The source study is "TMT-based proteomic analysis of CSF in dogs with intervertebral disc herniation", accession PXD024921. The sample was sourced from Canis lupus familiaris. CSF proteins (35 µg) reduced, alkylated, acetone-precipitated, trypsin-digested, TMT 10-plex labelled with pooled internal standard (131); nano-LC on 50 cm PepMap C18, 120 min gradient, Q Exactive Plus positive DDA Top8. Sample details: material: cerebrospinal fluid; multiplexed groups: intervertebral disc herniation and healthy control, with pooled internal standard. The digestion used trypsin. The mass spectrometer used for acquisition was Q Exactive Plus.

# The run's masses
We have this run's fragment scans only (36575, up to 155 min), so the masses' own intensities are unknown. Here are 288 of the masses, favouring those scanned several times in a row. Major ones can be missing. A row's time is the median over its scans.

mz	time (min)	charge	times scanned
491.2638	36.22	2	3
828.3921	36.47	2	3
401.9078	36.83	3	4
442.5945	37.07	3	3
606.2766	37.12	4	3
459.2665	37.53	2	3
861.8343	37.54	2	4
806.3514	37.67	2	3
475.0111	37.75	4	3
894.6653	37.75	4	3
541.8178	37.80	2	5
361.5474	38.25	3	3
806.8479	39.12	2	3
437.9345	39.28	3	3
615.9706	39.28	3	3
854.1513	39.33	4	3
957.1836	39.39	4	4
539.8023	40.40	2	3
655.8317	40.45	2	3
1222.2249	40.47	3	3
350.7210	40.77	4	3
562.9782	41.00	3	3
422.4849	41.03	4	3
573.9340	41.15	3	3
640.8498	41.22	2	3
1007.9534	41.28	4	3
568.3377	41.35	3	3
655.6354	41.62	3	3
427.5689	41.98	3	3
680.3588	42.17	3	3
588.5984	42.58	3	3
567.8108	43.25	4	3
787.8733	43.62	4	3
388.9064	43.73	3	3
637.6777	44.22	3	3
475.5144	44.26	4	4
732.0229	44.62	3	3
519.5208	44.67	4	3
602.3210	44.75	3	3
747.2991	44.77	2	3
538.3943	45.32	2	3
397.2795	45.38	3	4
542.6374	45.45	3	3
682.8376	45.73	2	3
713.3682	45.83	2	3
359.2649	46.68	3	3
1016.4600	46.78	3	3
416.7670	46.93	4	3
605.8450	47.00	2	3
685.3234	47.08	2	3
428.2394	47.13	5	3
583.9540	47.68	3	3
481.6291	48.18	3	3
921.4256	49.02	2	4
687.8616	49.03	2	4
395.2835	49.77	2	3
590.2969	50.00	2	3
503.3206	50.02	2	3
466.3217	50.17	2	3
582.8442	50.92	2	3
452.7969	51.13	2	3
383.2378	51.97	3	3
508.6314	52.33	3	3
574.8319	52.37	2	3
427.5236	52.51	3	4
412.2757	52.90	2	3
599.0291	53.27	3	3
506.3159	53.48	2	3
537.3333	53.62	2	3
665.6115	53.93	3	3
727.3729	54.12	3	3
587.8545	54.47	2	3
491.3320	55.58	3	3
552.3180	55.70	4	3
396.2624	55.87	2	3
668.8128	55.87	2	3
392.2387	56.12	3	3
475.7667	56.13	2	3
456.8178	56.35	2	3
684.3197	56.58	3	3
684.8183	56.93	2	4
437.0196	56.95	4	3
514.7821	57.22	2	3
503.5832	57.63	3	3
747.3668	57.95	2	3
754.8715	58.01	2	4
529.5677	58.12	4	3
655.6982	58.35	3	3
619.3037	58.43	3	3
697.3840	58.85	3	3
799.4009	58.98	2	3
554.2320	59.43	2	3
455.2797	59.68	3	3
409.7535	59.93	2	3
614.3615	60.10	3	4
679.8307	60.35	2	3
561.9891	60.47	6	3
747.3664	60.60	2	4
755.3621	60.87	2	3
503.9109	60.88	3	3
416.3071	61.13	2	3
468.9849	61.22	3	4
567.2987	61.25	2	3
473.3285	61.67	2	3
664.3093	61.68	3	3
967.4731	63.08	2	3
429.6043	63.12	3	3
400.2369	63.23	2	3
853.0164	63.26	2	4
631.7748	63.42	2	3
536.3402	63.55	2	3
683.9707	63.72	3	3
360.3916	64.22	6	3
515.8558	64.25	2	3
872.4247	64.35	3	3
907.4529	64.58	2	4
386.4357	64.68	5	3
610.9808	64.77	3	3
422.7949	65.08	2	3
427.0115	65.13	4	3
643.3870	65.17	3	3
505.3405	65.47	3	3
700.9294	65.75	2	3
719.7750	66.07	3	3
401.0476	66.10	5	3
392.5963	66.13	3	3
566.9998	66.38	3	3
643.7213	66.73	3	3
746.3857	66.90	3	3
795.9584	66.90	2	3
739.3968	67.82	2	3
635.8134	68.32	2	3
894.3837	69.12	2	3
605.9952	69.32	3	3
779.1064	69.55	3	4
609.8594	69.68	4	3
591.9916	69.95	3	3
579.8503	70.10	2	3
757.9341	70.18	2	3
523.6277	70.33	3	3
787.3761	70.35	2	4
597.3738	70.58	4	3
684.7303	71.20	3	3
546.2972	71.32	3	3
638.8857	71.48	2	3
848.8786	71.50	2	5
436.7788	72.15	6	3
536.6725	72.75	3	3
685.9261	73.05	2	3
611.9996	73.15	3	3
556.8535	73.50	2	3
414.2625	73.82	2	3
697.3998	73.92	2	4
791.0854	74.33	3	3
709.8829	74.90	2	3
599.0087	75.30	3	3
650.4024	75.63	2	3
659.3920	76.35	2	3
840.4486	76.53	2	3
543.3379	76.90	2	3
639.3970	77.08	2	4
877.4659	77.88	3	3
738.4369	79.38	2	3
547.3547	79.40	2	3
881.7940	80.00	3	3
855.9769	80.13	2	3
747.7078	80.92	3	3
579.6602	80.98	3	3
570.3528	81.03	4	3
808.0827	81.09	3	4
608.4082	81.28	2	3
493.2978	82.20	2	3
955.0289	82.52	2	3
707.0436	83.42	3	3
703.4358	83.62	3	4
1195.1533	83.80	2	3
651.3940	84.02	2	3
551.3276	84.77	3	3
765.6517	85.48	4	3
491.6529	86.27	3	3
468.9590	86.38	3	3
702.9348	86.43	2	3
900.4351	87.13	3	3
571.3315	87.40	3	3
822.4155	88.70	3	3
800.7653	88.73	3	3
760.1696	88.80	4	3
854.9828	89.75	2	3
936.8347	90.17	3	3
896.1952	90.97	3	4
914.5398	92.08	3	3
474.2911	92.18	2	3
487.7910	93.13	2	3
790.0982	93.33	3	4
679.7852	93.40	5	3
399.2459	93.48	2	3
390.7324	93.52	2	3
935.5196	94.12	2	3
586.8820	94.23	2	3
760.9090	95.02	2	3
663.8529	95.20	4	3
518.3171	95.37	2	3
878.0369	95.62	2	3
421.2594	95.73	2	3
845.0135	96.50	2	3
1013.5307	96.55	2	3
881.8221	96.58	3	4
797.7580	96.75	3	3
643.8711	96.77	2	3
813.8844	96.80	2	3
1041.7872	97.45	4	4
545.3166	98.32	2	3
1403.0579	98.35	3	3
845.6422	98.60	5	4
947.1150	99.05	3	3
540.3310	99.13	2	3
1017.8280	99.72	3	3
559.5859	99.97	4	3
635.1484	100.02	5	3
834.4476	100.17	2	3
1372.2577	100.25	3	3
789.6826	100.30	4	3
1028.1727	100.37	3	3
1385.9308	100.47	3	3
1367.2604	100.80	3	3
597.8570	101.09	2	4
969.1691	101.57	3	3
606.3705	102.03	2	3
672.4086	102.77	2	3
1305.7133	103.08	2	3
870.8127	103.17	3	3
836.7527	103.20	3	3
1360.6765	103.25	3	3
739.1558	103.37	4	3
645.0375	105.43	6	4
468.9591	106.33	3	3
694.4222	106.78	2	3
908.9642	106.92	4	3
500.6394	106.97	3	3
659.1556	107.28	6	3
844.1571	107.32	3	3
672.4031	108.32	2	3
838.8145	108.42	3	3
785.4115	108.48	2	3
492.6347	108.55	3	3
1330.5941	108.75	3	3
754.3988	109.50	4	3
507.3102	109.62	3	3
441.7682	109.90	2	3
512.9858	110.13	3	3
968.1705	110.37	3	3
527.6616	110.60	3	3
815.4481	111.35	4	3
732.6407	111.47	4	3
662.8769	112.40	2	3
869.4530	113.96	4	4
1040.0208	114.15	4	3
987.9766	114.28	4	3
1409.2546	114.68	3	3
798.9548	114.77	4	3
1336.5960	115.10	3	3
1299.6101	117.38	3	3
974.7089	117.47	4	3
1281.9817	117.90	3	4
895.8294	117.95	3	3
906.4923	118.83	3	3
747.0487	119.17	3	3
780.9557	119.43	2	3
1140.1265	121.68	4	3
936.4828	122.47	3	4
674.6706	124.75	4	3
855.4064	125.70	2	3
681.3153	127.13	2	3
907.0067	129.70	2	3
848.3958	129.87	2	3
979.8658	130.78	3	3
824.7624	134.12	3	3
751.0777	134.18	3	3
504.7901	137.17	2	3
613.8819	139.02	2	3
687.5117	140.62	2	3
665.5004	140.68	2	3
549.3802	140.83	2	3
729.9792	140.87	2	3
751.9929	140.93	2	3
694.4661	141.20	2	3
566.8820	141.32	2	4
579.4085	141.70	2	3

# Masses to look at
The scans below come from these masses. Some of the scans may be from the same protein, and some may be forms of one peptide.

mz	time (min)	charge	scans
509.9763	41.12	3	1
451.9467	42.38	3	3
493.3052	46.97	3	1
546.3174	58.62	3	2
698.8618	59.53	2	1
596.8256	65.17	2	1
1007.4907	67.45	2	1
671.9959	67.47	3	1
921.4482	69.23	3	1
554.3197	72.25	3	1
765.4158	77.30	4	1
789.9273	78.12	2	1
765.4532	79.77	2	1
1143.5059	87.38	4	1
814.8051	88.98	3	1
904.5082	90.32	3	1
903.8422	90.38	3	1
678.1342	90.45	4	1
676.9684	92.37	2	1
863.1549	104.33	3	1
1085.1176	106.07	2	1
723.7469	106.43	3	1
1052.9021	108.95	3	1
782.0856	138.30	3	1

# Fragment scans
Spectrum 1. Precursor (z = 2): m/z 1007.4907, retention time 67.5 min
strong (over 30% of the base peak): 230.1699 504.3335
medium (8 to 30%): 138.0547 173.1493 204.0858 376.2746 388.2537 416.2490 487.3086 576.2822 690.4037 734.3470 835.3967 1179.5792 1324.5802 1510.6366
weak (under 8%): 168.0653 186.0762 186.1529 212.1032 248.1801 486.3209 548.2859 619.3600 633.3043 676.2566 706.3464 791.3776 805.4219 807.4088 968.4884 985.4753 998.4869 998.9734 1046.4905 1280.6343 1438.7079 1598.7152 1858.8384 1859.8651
Top candidate: (tmt)-WC(cam)GTTPNYDADQK(tmt) 99%
From: Fibronectin (FN1, Q28275)
Matched peaks:
212.1032 → PN internal
230.1699 → intact tag
376.2746 → y1
388.2537 → a1
416.2490 → b1
486.3209 → y2-H2O
487.3086 → y2-NH3
504.3335 → y2
548.2859 → a2
576.2822 → b2
619.3600 → y3
633.3043 → b3
676.2566 → PNYDAD internal
690.4037 → y4
734.3470 → b4
805.4219 → y5
835.3967 → b5
968.4884 → y6
998.4869 → parent-H2O^2
998.9734 → parent-NH3^2
1046.4905 → b7
1179.5792 → y8
1280.6343 → y9
1324.5802 → b9
1438.7079 → y11
1510.6366 → b11
1598.7152 → y12

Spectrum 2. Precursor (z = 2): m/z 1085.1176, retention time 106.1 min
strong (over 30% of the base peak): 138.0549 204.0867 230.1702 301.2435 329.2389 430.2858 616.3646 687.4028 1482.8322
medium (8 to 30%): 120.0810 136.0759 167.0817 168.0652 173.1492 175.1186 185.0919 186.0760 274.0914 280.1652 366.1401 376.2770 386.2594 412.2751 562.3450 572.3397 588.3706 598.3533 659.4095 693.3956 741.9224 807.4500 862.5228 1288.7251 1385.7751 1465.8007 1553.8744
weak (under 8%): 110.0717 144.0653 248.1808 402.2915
Top candidate: (tmt)-VTWAPPPSIELTNFLVR 99%
From: Fibronectin (FN1, Q28275)
Matched peaks:
120.0810 → immonium F
167.0817 → PS-H2O internal
175.1186 → y1
185.0919 → PS internal
230.1702 → intact tag
301.2435 → a1
329.2389 → b1
402.2915 → a2
412.2751 → b2-H2O
430.2858 → b2
588.3706 → a3
598.3533 → b3-H2O
616.3646 → b3
659.4095 → a4
687.4028 → b4
693.3956 → y12^2
741.9224 → y13^2
862.5228 → y7
1288.7251 → y11
1385.7751 → y12
1465.8007 → y13-NH3
1482.8322 → y13
1553.8744 → y14

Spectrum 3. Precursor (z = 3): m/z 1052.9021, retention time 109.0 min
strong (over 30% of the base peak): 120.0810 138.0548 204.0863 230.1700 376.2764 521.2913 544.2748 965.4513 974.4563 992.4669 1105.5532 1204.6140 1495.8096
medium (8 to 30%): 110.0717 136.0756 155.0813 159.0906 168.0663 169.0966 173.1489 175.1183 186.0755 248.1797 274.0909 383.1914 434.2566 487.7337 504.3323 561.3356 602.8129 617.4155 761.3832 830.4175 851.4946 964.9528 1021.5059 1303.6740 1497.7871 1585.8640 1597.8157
Top candidate: (tmt)-EVTSDSGSIVVSGLTPGVEYVYTISVLR 90%
From: Fibronectin (FN1, Q28275)
Matched peaks:
136.0756 → immonium Y
175.1183 → y1
230.1700 → intact tag
383.1914 → PGVE internal
761.3832 → b5
851.4946 → y7
974.4563 → b8-H2O
992.4669 → b8
1105.5532 → b9
1204.6140 → b10
1303.6740 → b11
1495.8096 → y13

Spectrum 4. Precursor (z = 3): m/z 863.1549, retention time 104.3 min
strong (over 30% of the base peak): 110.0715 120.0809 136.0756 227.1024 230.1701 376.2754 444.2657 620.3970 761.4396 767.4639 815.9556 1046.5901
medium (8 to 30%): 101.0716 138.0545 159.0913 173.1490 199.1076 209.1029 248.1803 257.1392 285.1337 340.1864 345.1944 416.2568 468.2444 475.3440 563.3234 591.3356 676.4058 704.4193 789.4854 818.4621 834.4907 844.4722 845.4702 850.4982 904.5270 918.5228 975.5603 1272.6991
Top candidate: (tmt)-WFLLEQPEIQVAHFPFK(tmt) 99%
From: Serpin family F member 2 (SERPINF2, A0A8I3P3Z6)
Matched peaks:
101.0716 → immonium Q
110.0715 → immonium H
120.0809 → immonium F
159.0913 → immonium W
199.1076 → PE-CO internal
209.1029 → AH internal
227.1024 → PE internal
230.1701 → intact tag
257.1392 → HF-CO internal
285.1337 → HF internal
340.1864 → PEI internal
376.2754 → y1
416.2568 → b1
468.2444 → LEQP internal
563.3234 → b2
620.3970 → y3
676.4058 → b3
767.4639 → y4
789.4854 → b4
904.5270 → y5
918.5228 → b5
975.5603 → y6
1046.5901 → b6
1272.6991 → b8

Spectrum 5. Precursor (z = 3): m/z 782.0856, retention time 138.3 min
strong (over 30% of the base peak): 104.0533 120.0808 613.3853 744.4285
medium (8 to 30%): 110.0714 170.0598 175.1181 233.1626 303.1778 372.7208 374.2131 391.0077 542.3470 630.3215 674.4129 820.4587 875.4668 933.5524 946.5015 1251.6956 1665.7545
Top candidate: (tmt)-LAQAMMAFTTDLFSLVAQR isolated at M+1 99%
From: Serpin family F member 2 (SERPINF2, A0A8I3P3Z6)
Matched peaks:
104.0533 → immonium M
120.0808 → immonium F
175.1181 → y1
303.1778 → y2
374.2131 → y3
542.3470 → b3
613.3853 → b4
744.4285 → b5
820.4587 → y7
875.4668 → b6
933.5524 → y8
946.5015 → b7

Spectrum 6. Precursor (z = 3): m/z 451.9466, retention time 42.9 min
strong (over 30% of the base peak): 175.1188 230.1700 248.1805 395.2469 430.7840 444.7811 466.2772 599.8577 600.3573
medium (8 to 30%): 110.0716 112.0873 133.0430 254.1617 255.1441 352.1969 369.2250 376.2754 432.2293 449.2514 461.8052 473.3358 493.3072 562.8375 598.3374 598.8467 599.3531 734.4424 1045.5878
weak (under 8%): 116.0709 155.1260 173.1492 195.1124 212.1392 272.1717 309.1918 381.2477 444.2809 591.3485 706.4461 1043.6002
Top candidate: (tmt)-SDK(tmt)VPPPR 99%
From: Fibronectin (FN1, Q28275)
Matched peaks:
112.0873 → immonium R-NH3
175.1188 → y1
195.1124 → PP internal
230.1700 → intact tag
254.1617 → y2-H2O
255.1441 → y2-NH3
272.1717 → y2
352.1969 → y3-NH3
369.2250 → y3
395.2469 → b3^2
432.2293 → b2
444.7811 → b4^2
449.2514 → y4-NH3
461.8052 → y6^2
466.2772 → y4
493.3072 → b5^2

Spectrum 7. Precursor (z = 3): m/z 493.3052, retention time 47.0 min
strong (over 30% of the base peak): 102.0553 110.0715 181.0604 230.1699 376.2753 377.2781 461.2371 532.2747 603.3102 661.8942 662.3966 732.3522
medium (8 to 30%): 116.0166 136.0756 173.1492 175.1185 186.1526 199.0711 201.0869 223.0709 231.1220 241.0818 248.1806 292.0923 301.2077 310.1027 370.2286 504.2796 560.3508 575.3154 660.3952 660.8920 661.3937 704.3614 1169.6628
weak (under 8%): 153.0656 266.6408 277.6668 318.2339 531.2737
Top candidate: (tmt)-EK(tmt)TGPMK(tmt) 90%
From: Fibronectin (FN1, Q28275)
Matched peaks:
102.0553 → immonium E
230.1699 → intact tag
376.2753 → y1
560.3508 → y6^2
661.3937 → y4

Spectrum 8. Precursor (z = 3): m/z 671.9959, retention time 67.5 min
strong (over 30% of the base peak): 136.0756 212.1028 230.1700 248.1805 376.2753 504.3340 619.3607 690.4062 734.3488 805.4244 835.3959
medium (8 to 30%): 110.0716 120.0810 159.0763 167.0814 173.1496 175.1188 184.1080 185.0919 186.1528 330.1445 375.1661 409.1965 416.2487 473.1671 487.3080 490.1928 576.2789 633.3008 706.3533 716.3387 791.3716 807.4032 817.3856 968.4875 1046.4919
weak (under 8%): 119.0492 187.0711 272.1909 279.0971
Same neutral mass as scan 1, in a different charge state and at about the same time. The peaks in common include scan 1's b4, b5, b7, y1, y2, y3, y5 and y6.
Top candidate: (tmt)-WC(cam)GTTPNYDADQK(tmt) 99%
From: Fibronectin (FN1, Q28275)
Matched peaks:
136.0756 → immonium Y
159.0763 → GT internal
184.1080 → PN-CO internal
187.0711 → DA internal
212.1028 → PN internal
230.1700 → intact tag
279.0971 → YD internal
375.1661 → PNY internal
376.2753 → y1
416.2487 → b1
487.3080 → y2-NH3
490.1928 → PNYD internal
504.3340 → y2
576.2789 → b2
619.3607 → y3
633.3008 → b3
706.3533 → a4
716.3387 → b4-H2O
734.3488 → b4
805.4244 → y5
807.4032 → a5
817.3856 → b5-H2O
835.3959 → b5
968.4875 → y6
1046.4919 → b7

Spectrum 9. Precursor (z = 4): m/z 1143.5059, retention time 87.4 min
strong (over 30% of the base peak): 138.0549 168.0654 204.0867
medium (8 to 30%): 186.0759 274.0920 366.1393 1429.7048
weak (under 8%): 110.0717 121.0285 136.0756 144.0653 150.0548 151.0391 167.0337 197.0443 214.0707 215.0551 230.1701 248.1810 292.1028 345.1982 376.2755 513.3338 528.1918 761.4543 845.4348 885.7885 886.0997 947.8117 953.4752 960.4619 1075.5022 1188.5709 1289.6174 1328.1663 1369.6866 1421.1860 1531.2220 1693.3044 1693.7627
Top candidate: (tmt)-DQC(cam)IVDDITYNVN(HexNAc4Hex5NeuAc1)DTFHK(tmt) isolated at M+2 90%
From: Fibronectin (FN1, Q28275)
Matched peaks:
110.0717 → immonium H
136.0756 → immonium Y
138.0549 → HexNAc fragment
144.0653 → HexNAc fragment
168.0654 → HexNAc-2H2O
186.0759 → HexNAc-H2O
204.0867 → HexNAc
230.1701 → intact tag
274.0920 → NeuAc-H2O
292.1028 → NeuAc
345.1982 → b1
366.1393 → HexHexNAc
376.2755 → y1
513.3338 → y2
528.1918 → Hex2HexNAc
761.4543 → y4
845.4348 → b5
885.7885 → Y0^3
953.4752 → Y1^3
960.4619 → b6
1075.5022 → b7
1188.5709 → b8
1289.6174 → b9
1328.1663 → Y0^2
1429.7048 → Y1^2
1531.2220 → Y2^2
1693.3044 → Y4^2

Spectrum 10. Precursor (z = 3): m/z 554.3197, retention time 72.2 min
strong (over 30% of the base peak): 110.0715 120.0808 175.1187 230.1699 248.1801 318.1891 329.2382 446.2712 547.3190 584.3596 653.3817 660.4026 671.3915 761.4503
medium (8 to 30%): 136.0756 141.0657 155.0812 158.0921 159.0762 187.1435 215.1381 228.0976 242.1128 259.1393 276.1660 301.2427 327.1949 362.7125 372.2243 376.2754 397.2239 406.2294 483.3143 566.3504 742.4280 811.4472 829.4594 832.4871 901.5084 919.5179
Top candidate: (tmt)-VPGTSASATLTGLTR 99%
From: Fibronectin (FN1, Q28275)
Matched peaks:
141.0657 → GT-H2O internal
155.0812 → PG internal
158.0921 → y1-NH3
159.0762 → GT internal
175.1187 → y1
187.1435 → TL-CO internal
215.1381 → TL internal
230.1699 → intact tag
259.1393 → y2-NH3
276.1660 → y2
301.2427 → a1
329.2382 → b1
372.2243 → y3-NH3
446.2712 → y4
483.3143 → b3
547.3190 → y5
566.3504 → b4-H2O
584.3596 → b4
653.3817 → b5-H2O
660.4026 → y6
671.3915 → b5
742.4280 → b6
761.4503 → y7
811.4472 → b7-H2O
829.4594 → b7
832.4871 → y8
901.5084 → y9-H2O
919.5179 → y9

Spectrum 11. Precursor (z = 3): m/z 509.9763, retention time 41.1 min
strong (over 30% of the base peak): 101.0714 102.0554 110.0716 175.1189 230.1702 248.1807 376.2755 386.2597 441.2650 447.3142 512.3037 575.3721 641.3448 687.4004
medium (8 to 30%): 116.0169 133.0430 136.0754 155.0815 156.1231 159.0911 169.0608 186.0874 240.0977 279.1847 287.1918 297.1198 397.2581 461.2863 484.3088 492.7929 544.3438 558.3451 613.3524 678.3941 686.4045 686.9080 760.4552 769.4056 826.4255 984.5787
Top candidate: WK(tmt)PK(tmt)NSPGR 25%; alternatively other 75%
From: Fibronectin (FN1, Q28275), if the peptide is right
Matched peaks:
159.0911 → immonium W
175.1189 → y1
230.1702 → intact tag
492.7929 → y7^2
544.3438 → b2
984.5787 → y7

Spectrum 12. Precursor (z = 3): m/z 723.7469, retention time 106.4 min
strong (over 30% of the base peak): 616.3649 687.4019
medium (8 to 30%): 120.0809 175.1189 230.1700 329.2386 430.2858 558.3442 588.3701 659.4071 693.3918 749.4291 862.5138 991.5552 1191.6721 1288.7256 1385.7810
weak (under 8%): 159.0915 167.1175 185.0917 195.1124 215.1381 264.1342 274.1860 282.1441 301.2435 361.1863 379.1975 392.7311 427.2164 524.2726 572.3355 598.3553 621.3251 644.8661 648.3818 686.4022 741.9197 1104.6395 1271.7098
Same neutral mass as scan 2, at another charge and at about the same time. Shared peaks include that scan's b3, b4, y1, y7, y11, y12, y12^2 and y13^2.
Top candidate: (tmt)-VTWAPPPSIELTNFLVR 99%
From: Fibronectin (FN1, Q28275)
Matched peaks:
120.0809 → immonium F
159.0915 → immonium W
167.1175 → PP-CO internal
175.1189 → y1
185.0917 → PS internal
195.1124 → PP internal
215.1381 → LT internal
230.1700 → intact tag
264.1342 → PPS-H2O internal
274.1860 → y2
282.1441 → PPS internal
301.2435 → a1
329.2386 → b1
379.1975 → PPPS internal
427.2164 → PSIE internal
430.2858 → b2
524.2726 → PPSIE internal
588.3701 → a3
598.3553 → b3-H2O
616.3649 → b3
621.3251 → PPPSIE internal
644.8661 → y11^2
648.3818 → y5
659.4071 → a4
687.4019 → b4
693.3918 → y12^2
741.9197 → y13^2
749.4291 → y6
862.5138 → y7
991.5552 → y8
1104.6395 → y9
1191.6721 → y10
1288.7256 → y11
1385.7810 → y12

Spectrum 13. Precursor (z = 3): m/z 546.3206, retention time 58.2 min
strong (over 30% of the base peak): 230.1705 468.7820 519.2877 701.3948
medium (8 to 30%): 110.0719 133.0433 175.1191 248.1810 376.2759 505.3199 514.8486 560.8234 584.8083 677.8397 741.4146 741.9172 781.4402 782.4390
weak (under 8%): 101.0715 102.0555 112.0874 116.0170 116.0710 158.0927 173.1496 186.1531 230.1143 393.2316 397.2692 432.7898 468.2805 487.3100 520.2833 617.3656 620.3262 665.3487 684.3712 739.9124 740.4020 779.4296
Top candidate: (tmt)-SK(tmt)FDPSLTQR 90%
From: Serpin family F member 2 (SERPINF2, A0A8I3P3Z6)
Matched peaks:
101.0715 → immonium Q
112.0874 → immonium R-NH3
158.0927 → y1-NH3
175.1191 → y1
230.1705 → intact tag
468.7820 → b4^2
560.8234 → b6^2
617.3656 → b7^2
684.3712 → y6-NH3
701.3948 → y6

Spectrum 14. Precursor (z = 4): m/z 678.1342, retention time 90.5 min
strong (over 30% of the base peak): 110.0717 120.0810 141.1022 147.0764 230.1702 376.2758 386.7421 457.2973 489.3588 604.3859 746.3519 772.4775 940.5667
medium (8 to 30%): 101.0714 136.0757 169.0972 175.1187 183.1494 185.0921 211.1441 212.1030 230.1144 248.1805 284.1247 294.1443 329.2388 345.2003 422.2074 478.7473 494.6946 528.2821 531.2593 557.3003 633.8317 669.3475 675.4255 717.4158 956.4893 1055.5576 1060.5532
Top candidate: (tmt)-N(deam)GESQPLVQTAVTTIPAPADLK(tmt) 98%
From: Fibronectin (FN1, Q28275)
Matched peaks:
101.0714 → immonium Q
230.1702 → intact tag
284.1247 → PAD internal
345.2003 → b1
376.2758 → y1
386.7421 → y5^2
489.3588 → y2
531.2593 → b3
604.3859 → y3
675.4255 → y4
746.3519 → b5
772.4775 → y5
940.5667 → y7
956.4893 → b7
1055.5576 → b8

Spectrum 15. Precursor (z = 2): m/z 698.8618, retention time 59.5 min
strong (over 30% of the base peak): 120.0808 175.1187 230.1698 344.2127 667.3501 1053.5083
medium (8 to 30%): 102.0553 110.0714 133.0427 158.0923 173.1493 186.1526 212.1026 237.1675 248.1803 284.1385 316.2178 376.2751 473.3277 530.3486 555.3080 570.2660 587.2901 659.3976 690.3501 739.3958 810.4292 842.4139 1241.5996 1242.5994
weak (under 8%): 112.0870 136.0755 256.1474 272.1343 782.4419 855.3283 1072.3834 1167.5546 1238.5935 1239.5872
Top candidate: (tmt)-NPNPSAPWER 99%
From: Serpin family F member 2 (SERPINF2, A0A8I3P3Z6)
Matched peaks:
102.0553 → immonium E
112.0870 → immonium R-NH3
158.0923 → y1-NH3
175.1187 → y1
230.1698 → intact tag
316.2178 → a1
344.2127 → b1
555.3080 → b3
570.2660 → y4-NH3
587.2901 → y4
690.3501 → parent-NH3^2
739.3958 → b5
810.4292 → b6
842.4139 → y7
1053.5083 → y9

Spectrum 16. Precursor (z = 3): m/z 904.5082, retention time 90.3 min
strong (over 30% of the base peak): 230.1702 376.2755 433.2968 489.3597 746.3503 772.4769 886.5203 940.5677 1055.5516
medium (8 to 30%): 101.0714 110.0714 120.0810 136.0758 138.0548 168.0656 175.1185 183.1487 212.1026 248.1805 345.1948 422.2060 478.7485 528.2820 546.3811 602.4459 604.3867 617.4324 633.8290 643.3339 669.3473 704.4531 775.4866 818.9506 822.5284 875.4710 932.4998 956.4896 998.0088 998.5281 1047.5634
Top candidate: (tmt)-N(deam)GESQPLVQTAVTTIPAPADLK(tmt) isolated at M+2 65%; alternatively other 35%
From: Fibronectin (FN1, Q28275), if the peptide is right
Matched peaks:
101.0714 → immonium Q
230.1702 → intact tag
345.1948 → b1
376.2755 → y1
489.3597 → y2
604.3867 → y3
746.3503 → b5
772.4769 → y5
940.5677 → y7
956.4896 → b7
1055.5516 → b8

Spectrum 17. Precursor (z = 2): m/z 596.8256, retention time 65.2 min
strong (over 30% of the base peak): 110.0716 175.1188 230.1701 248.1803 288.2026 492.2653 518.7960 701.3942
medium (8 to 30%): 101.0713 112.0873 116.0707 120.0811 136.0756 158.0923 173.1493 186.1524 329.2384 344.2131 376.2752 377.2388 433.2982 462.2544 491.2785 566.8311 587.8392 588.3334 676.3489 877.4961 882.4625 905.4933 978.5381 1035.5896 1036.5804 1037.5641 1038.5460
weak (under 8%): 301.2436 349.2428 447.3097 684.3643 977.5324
Top candidate: (tmt)-FDPSLTQR 90%
From: Serpin family F member 2 (SERPINF2, A0A8I3P3Z6)
Matched peaks:
101.0713 → immonium Q
112.0873 → immonium R-NH3
120.0811 → immonium F
158.0923 → y1-NH3
175.1188 → y1
230.1701 → intact tag
349.2428 → a1
377.2388 → b1
492.2653 → b2
676.3489 → b4
684.3643 → y6-NH3
701.3942 → y6

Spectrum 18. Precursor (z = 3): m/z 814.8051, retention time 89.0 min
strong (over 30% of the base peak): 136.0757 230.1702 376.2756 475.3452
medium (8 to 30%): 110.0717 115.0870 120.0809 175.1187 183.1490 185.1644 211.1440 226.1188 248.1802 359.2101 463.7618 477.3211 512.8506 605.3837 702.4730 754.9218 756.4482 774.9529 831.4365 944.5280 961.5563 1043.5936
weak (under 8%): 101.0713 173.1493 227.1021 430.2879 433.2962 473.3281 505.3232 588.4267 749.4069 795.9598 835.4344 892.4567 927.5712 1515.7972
Top candidate: (tmt)-EVGVYDALK(tmt)DESWLK(tmt) isolated at M+3 45%; alternatively other 55%
From: Malate dehydrogenase 1 (MDH1, A0A8I3P822), if the peptide is right
Matched peaks:
136.0757 → immonium Y
230.1702 → intact tag
359.2101 → b1
376.2756 → y1
430.2879 → a2
892.4567 → b6

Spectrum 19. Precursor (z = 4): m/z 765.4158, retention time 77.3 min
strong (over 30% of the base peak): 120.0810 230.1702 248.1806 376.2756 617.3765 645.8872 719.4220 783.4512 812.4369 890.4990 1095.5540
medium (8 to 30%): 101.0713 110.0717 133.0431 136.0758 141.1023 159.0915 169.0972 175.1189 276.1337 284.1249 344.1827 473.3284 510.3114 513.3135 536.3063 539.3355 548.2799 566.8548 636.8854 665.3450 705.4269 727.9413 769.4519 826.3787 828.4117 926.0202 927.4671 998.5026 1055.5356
Top candidate: (tmt)-TK(tmt)TETITGFQVDAIPAN(deam)GQNPIQR 98%
From: Fibronectin (FN1, Q28275)
Matched peaks:
101.0713 → immonium Q
120.0810 → immonium F
141.1023 → PA-CO internal
169.0972 → PA internal
175.1189 → y1
230.1702 → intact tag
276.1337 → FQ internal
284.1249 → PAN(deam) internal
344.1827 → ETI internal
510.3114 → b5^2
513.3135 → y4
548.2799 → y10^2
566.8548 → b6^2
617.3765 → b7^2
636.8854 → b8-H2O^2
645.8872 → b8^2
719.4220 → b9^2
783.4512 → b10^2
812.4369 → y7
890.4990 → b12^2
926.0202 → b13^2
927.4671 → y8
998.5026 → y9
1095.5540 → y10

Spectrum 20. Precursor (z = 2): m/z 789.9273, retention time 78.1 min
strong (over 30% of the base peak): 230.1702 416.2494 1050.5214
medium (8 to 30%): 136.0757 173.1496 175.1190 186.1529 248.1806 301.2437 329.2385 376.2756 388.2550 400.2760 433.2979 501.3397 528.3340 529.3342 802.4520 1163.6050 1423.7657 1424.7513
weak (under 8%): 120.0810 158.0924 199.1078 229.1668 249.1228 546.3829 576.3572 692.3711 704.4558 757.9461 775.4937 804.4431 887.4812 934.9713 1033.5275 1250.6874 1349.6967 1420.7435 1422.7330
Top candidate: (tmt)-WLPSSSPVTGYR 90%
From: Fibronectin (FN1, Q28275)
Matched peaks:
136.0757 → immonium Y
158.0924 → y1-NH3
175.1190 → y1
230.1702 → intact tag
388.2550 → a1
416.2494 → b1
501.3397 → a2
529.3342 → b2
692.3711 → y6
887.4812 → b6
1050.5214 → y10
1163.6050 → y11

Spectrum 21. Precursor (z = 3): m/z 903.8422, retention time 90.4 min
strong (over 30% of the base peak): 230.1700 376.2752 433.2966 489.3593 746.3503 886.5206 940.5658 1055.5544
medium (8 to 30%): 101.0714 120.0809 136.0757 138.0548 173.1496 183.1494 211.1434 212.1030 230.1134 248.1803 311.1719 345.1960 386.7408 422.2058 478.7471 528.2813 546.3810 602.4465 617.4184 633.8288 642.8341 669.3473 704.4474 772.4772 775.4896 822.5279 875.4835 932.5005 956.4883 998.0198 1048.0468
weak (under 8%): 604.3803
Same neutral mass as scan 14, at another charge and at about the same time. Shared peaks include scan 14's b7, b8, y1, y2, y3, y5, y5^2 and y7.
Top candidate: (tmt)-N(deam)GESQPLVQTAVTTIPAPADLK(tmt) 90%
From: Fibronectin (FN1, Q28275)
Matched peaks:
101.0714 → immonium Q
183.1494 → PL-CO internal
211.1434 → PL internal
212.1030 → QT-H2O internal
230.1134 → QT internal
230.1700 → intact tag
345.1960 → b1
376.2752 → y1
386.7408 → y5^2
489.3593 → y2
604.3803 → y3
746.3503 → b5
772.4772 → y5
940.5658 → y7
956.4883 → b7
1055.5544 → b8

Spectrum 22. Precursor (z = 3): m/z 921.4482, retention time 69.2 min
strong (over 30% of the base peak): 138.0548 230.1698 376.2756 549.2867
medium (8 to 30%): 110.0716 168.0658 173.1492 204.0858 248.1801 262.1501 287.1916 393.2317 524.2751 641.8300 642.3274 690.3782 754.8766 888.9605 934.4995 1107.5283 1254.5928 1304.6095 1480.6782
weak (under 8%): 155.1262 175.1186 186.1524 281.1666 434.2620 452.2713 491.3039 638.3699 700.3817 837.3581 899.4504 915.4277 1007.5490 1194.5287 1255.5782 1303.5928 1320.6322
Top candidate: (tmt)-GFN(deam)C(cam)ESK(tmt)PEPEETC(cam)FDK(tmt) 99%
From: Fibronectin (FN1, Q28275)
Matched peaks:
230.1698 → intact tag
287.1916 → b1
376.2756 → y1
434.2620 → b2
491.3039 → y2
549.2867 → b3
638.3699 → y3
641.8300 → b7^2
642.3274 → b7^2 13C
754.8766 → b9^2
899.4504 → y5
1107.5283 → y14^2
1254.5928 → y8
1480.6782 → y10

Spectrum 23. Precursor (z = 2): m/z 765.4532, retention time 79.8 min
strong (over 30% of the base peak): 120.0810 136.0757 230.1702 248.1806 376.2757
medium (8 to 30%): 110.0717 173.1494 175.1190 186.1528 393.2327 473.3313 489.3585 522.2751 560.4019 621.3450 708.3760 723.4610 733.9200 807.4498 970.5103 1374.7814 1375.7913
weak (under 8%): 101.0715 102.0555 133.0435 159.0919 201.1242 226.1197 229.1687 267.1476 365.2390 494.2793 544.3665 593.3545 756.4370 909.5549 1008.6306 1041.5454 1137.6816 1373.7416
Top candidate: (tmt)-YEVSVYALK(tmt) 99%
From: Fibronectin (FN1, Q28275)
Matched peaks:
102.0555 → immonium E
136.0757 → immonium Y
230.1702 → intact tag
365.2390 → a1
376.2757 → y1
393.2327 → b1
489.3585 → y2
494.2793 → a2
522.2751 → b2
560.4019 → y3
593.3545 → a3
621.3450 → b3
708.3760 → b4
723.4610 → y4
807.4498 → b5
909.5549 → y6
970.5103 → b6
1008.6306 → y7
1041.5454 → b7
1137.6816 → y8

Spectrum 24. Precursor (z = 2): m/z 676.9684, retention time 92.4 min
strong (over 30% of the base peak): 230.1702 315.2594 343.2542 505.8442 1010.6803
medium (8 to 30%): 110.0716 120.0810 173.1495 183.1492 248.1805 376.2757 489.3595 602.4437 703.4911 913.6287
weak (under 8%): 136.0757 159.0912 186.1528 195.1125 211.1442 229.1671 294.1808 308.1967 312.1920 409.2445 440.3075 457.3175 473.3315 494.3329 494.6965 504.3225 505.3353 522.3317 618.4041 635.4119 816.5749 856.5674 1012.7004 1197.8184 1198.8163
Top candidate: (tmt)-LPPLTLLK(tmt) 99%
From: Serpin family F member 2 (SERPINF2, A0A8I3P3Z6)
Matched peaks:
183.1492 → PL-CO internal
195.1125 → PP internal
211.1442 → PL internal
230.1702 → intact tag
294.1808 → PLT-H2O internal
308.1967 → PPL internal
312.1920 → PLT internal
315.2594 → a1
343.2542 → b1
376.2757 → y1
409.2445 → PPLT internal
440.3075 → b2
457.3175 → y6^2
489.3595 → y2
505.8442 → y7^2
522.3317 → PPLTL internal
602.4437 → y3
635.4119 → PPLTLL internal
703.4911 → y4
816.5749 → y5
913.6287 → y6
1010.6803 → y7

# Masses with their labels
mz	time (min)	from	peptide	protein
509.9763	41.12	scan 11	WK(tmt)PK(tmt)NSPGR (only a guess)	FN1, if the peptide is right
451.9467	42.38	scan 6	(tmt)-SDK(tmt)VPPPR	FN1
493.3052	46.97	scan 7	(tmt)-EK(tmt)TGPMK(tmt)	FN1
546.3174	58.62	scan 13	(tmt)-SK(tmt)FDPSLTQR	SERPINF2
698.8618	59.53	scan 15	(tmt)-NPNPSAPWER	SERPINF2
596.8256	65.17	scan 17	(tmt)-FDPSLTQR	SERPINF2
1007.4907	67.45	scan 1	(tmt)-WC(cam)GTTPNYDADQK(tmt)	FN1
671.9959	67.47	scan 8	(tmt)-WC(cam)GTTPNYDADQK(tmt)	FN1
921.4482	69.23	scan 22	(tmt)-GFN(deam)C(cam)ESK(tmt)PEPEETC(cam)FDK(tmt)	FN1
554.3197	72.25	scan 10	(tmt)-VPGTSASATLTGLTR	FN1
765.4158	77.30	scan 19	(tmt)-TK(tmt)TETITGFQVDAIPAN(deam)GQNPIQR	FN1
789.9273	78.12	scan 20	(tmt)-WLPSSSPVTGYR	FN1
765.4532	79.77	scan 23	(tmt)-YEVSVYALK(tmt)	FN1
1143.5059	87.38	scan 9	(tmt)-DQC(cam)IVDDITYNVN(HexNAc4Hex5NeuAc1)DTFHK(tmt) isolated at M+2	FN1
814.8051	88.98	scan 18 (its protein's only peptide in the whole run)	(tmt)-EVGVYDALK(tmt)DESWLK(tmt) isolated at M+3 (only a guess)	MDH1, if the peptide is right (rests on one peptide)
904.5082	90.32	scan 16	(tmt)-N(deam)GESQPLVQTAVTTIPAPADLK(tmt) isolated at M+2 (uncertain)	FN1, if the peptide is right
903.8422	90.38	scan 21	(tmt)-N(deam)GESQPLVQTAVTTIPAPADLK(tmt)	FN1
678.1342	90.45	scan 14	(tmt)-N(deam)GESQPLVQTAVTTIPAPADLK(tmt)	FN1
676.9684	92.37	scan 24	(tmt)-LPPLTLLK(tmt)	SERPINF2
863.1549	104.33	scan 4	(tmt)-WFLLEQPEIQVAHFPFK(tmt)	SERPINF2
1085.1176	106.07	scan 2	(tmt)-VTWAPPPSIELTNFLVR	FN1
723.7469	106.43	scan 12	(tmt)-VTWAPPPSIELTNFLVR	FN1
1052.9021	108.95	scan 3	(tmt)-EVTSDSGSIVVSGLTPGVEYVYTISVLR	FN1
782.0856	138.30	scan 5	(tmt)-LAQAMMAFTTDLFSLVAQR isolated at M+1	SERPINF2

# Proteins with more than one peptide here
- Scans 1, 2, 3, 6, 7, 8, 9, 10, 12, 14, 19, 20, 21, 22 and 23: 12 peptides of Fibronectin (FN1, Q28275). These scans cover residues 61-77, 422-434, 480-497, 868-875, 1094-1121, 1340-1356, 1601-1612, 1657-1678, 1709-1715, 1737-1745, 1785-1808 and 1984-1998 of its 2208 residues. Scans 11 and 16 may belong here too.
- Scans 4, 5, 13, 15, 17 and 24: 6 peptides of Serpin family F member 2 (SERPINF2, A0A8I3P3Z6). These scans cover residues 108-115, 146-164, 307-316, 341-357 and 499-508 of its 555 residues.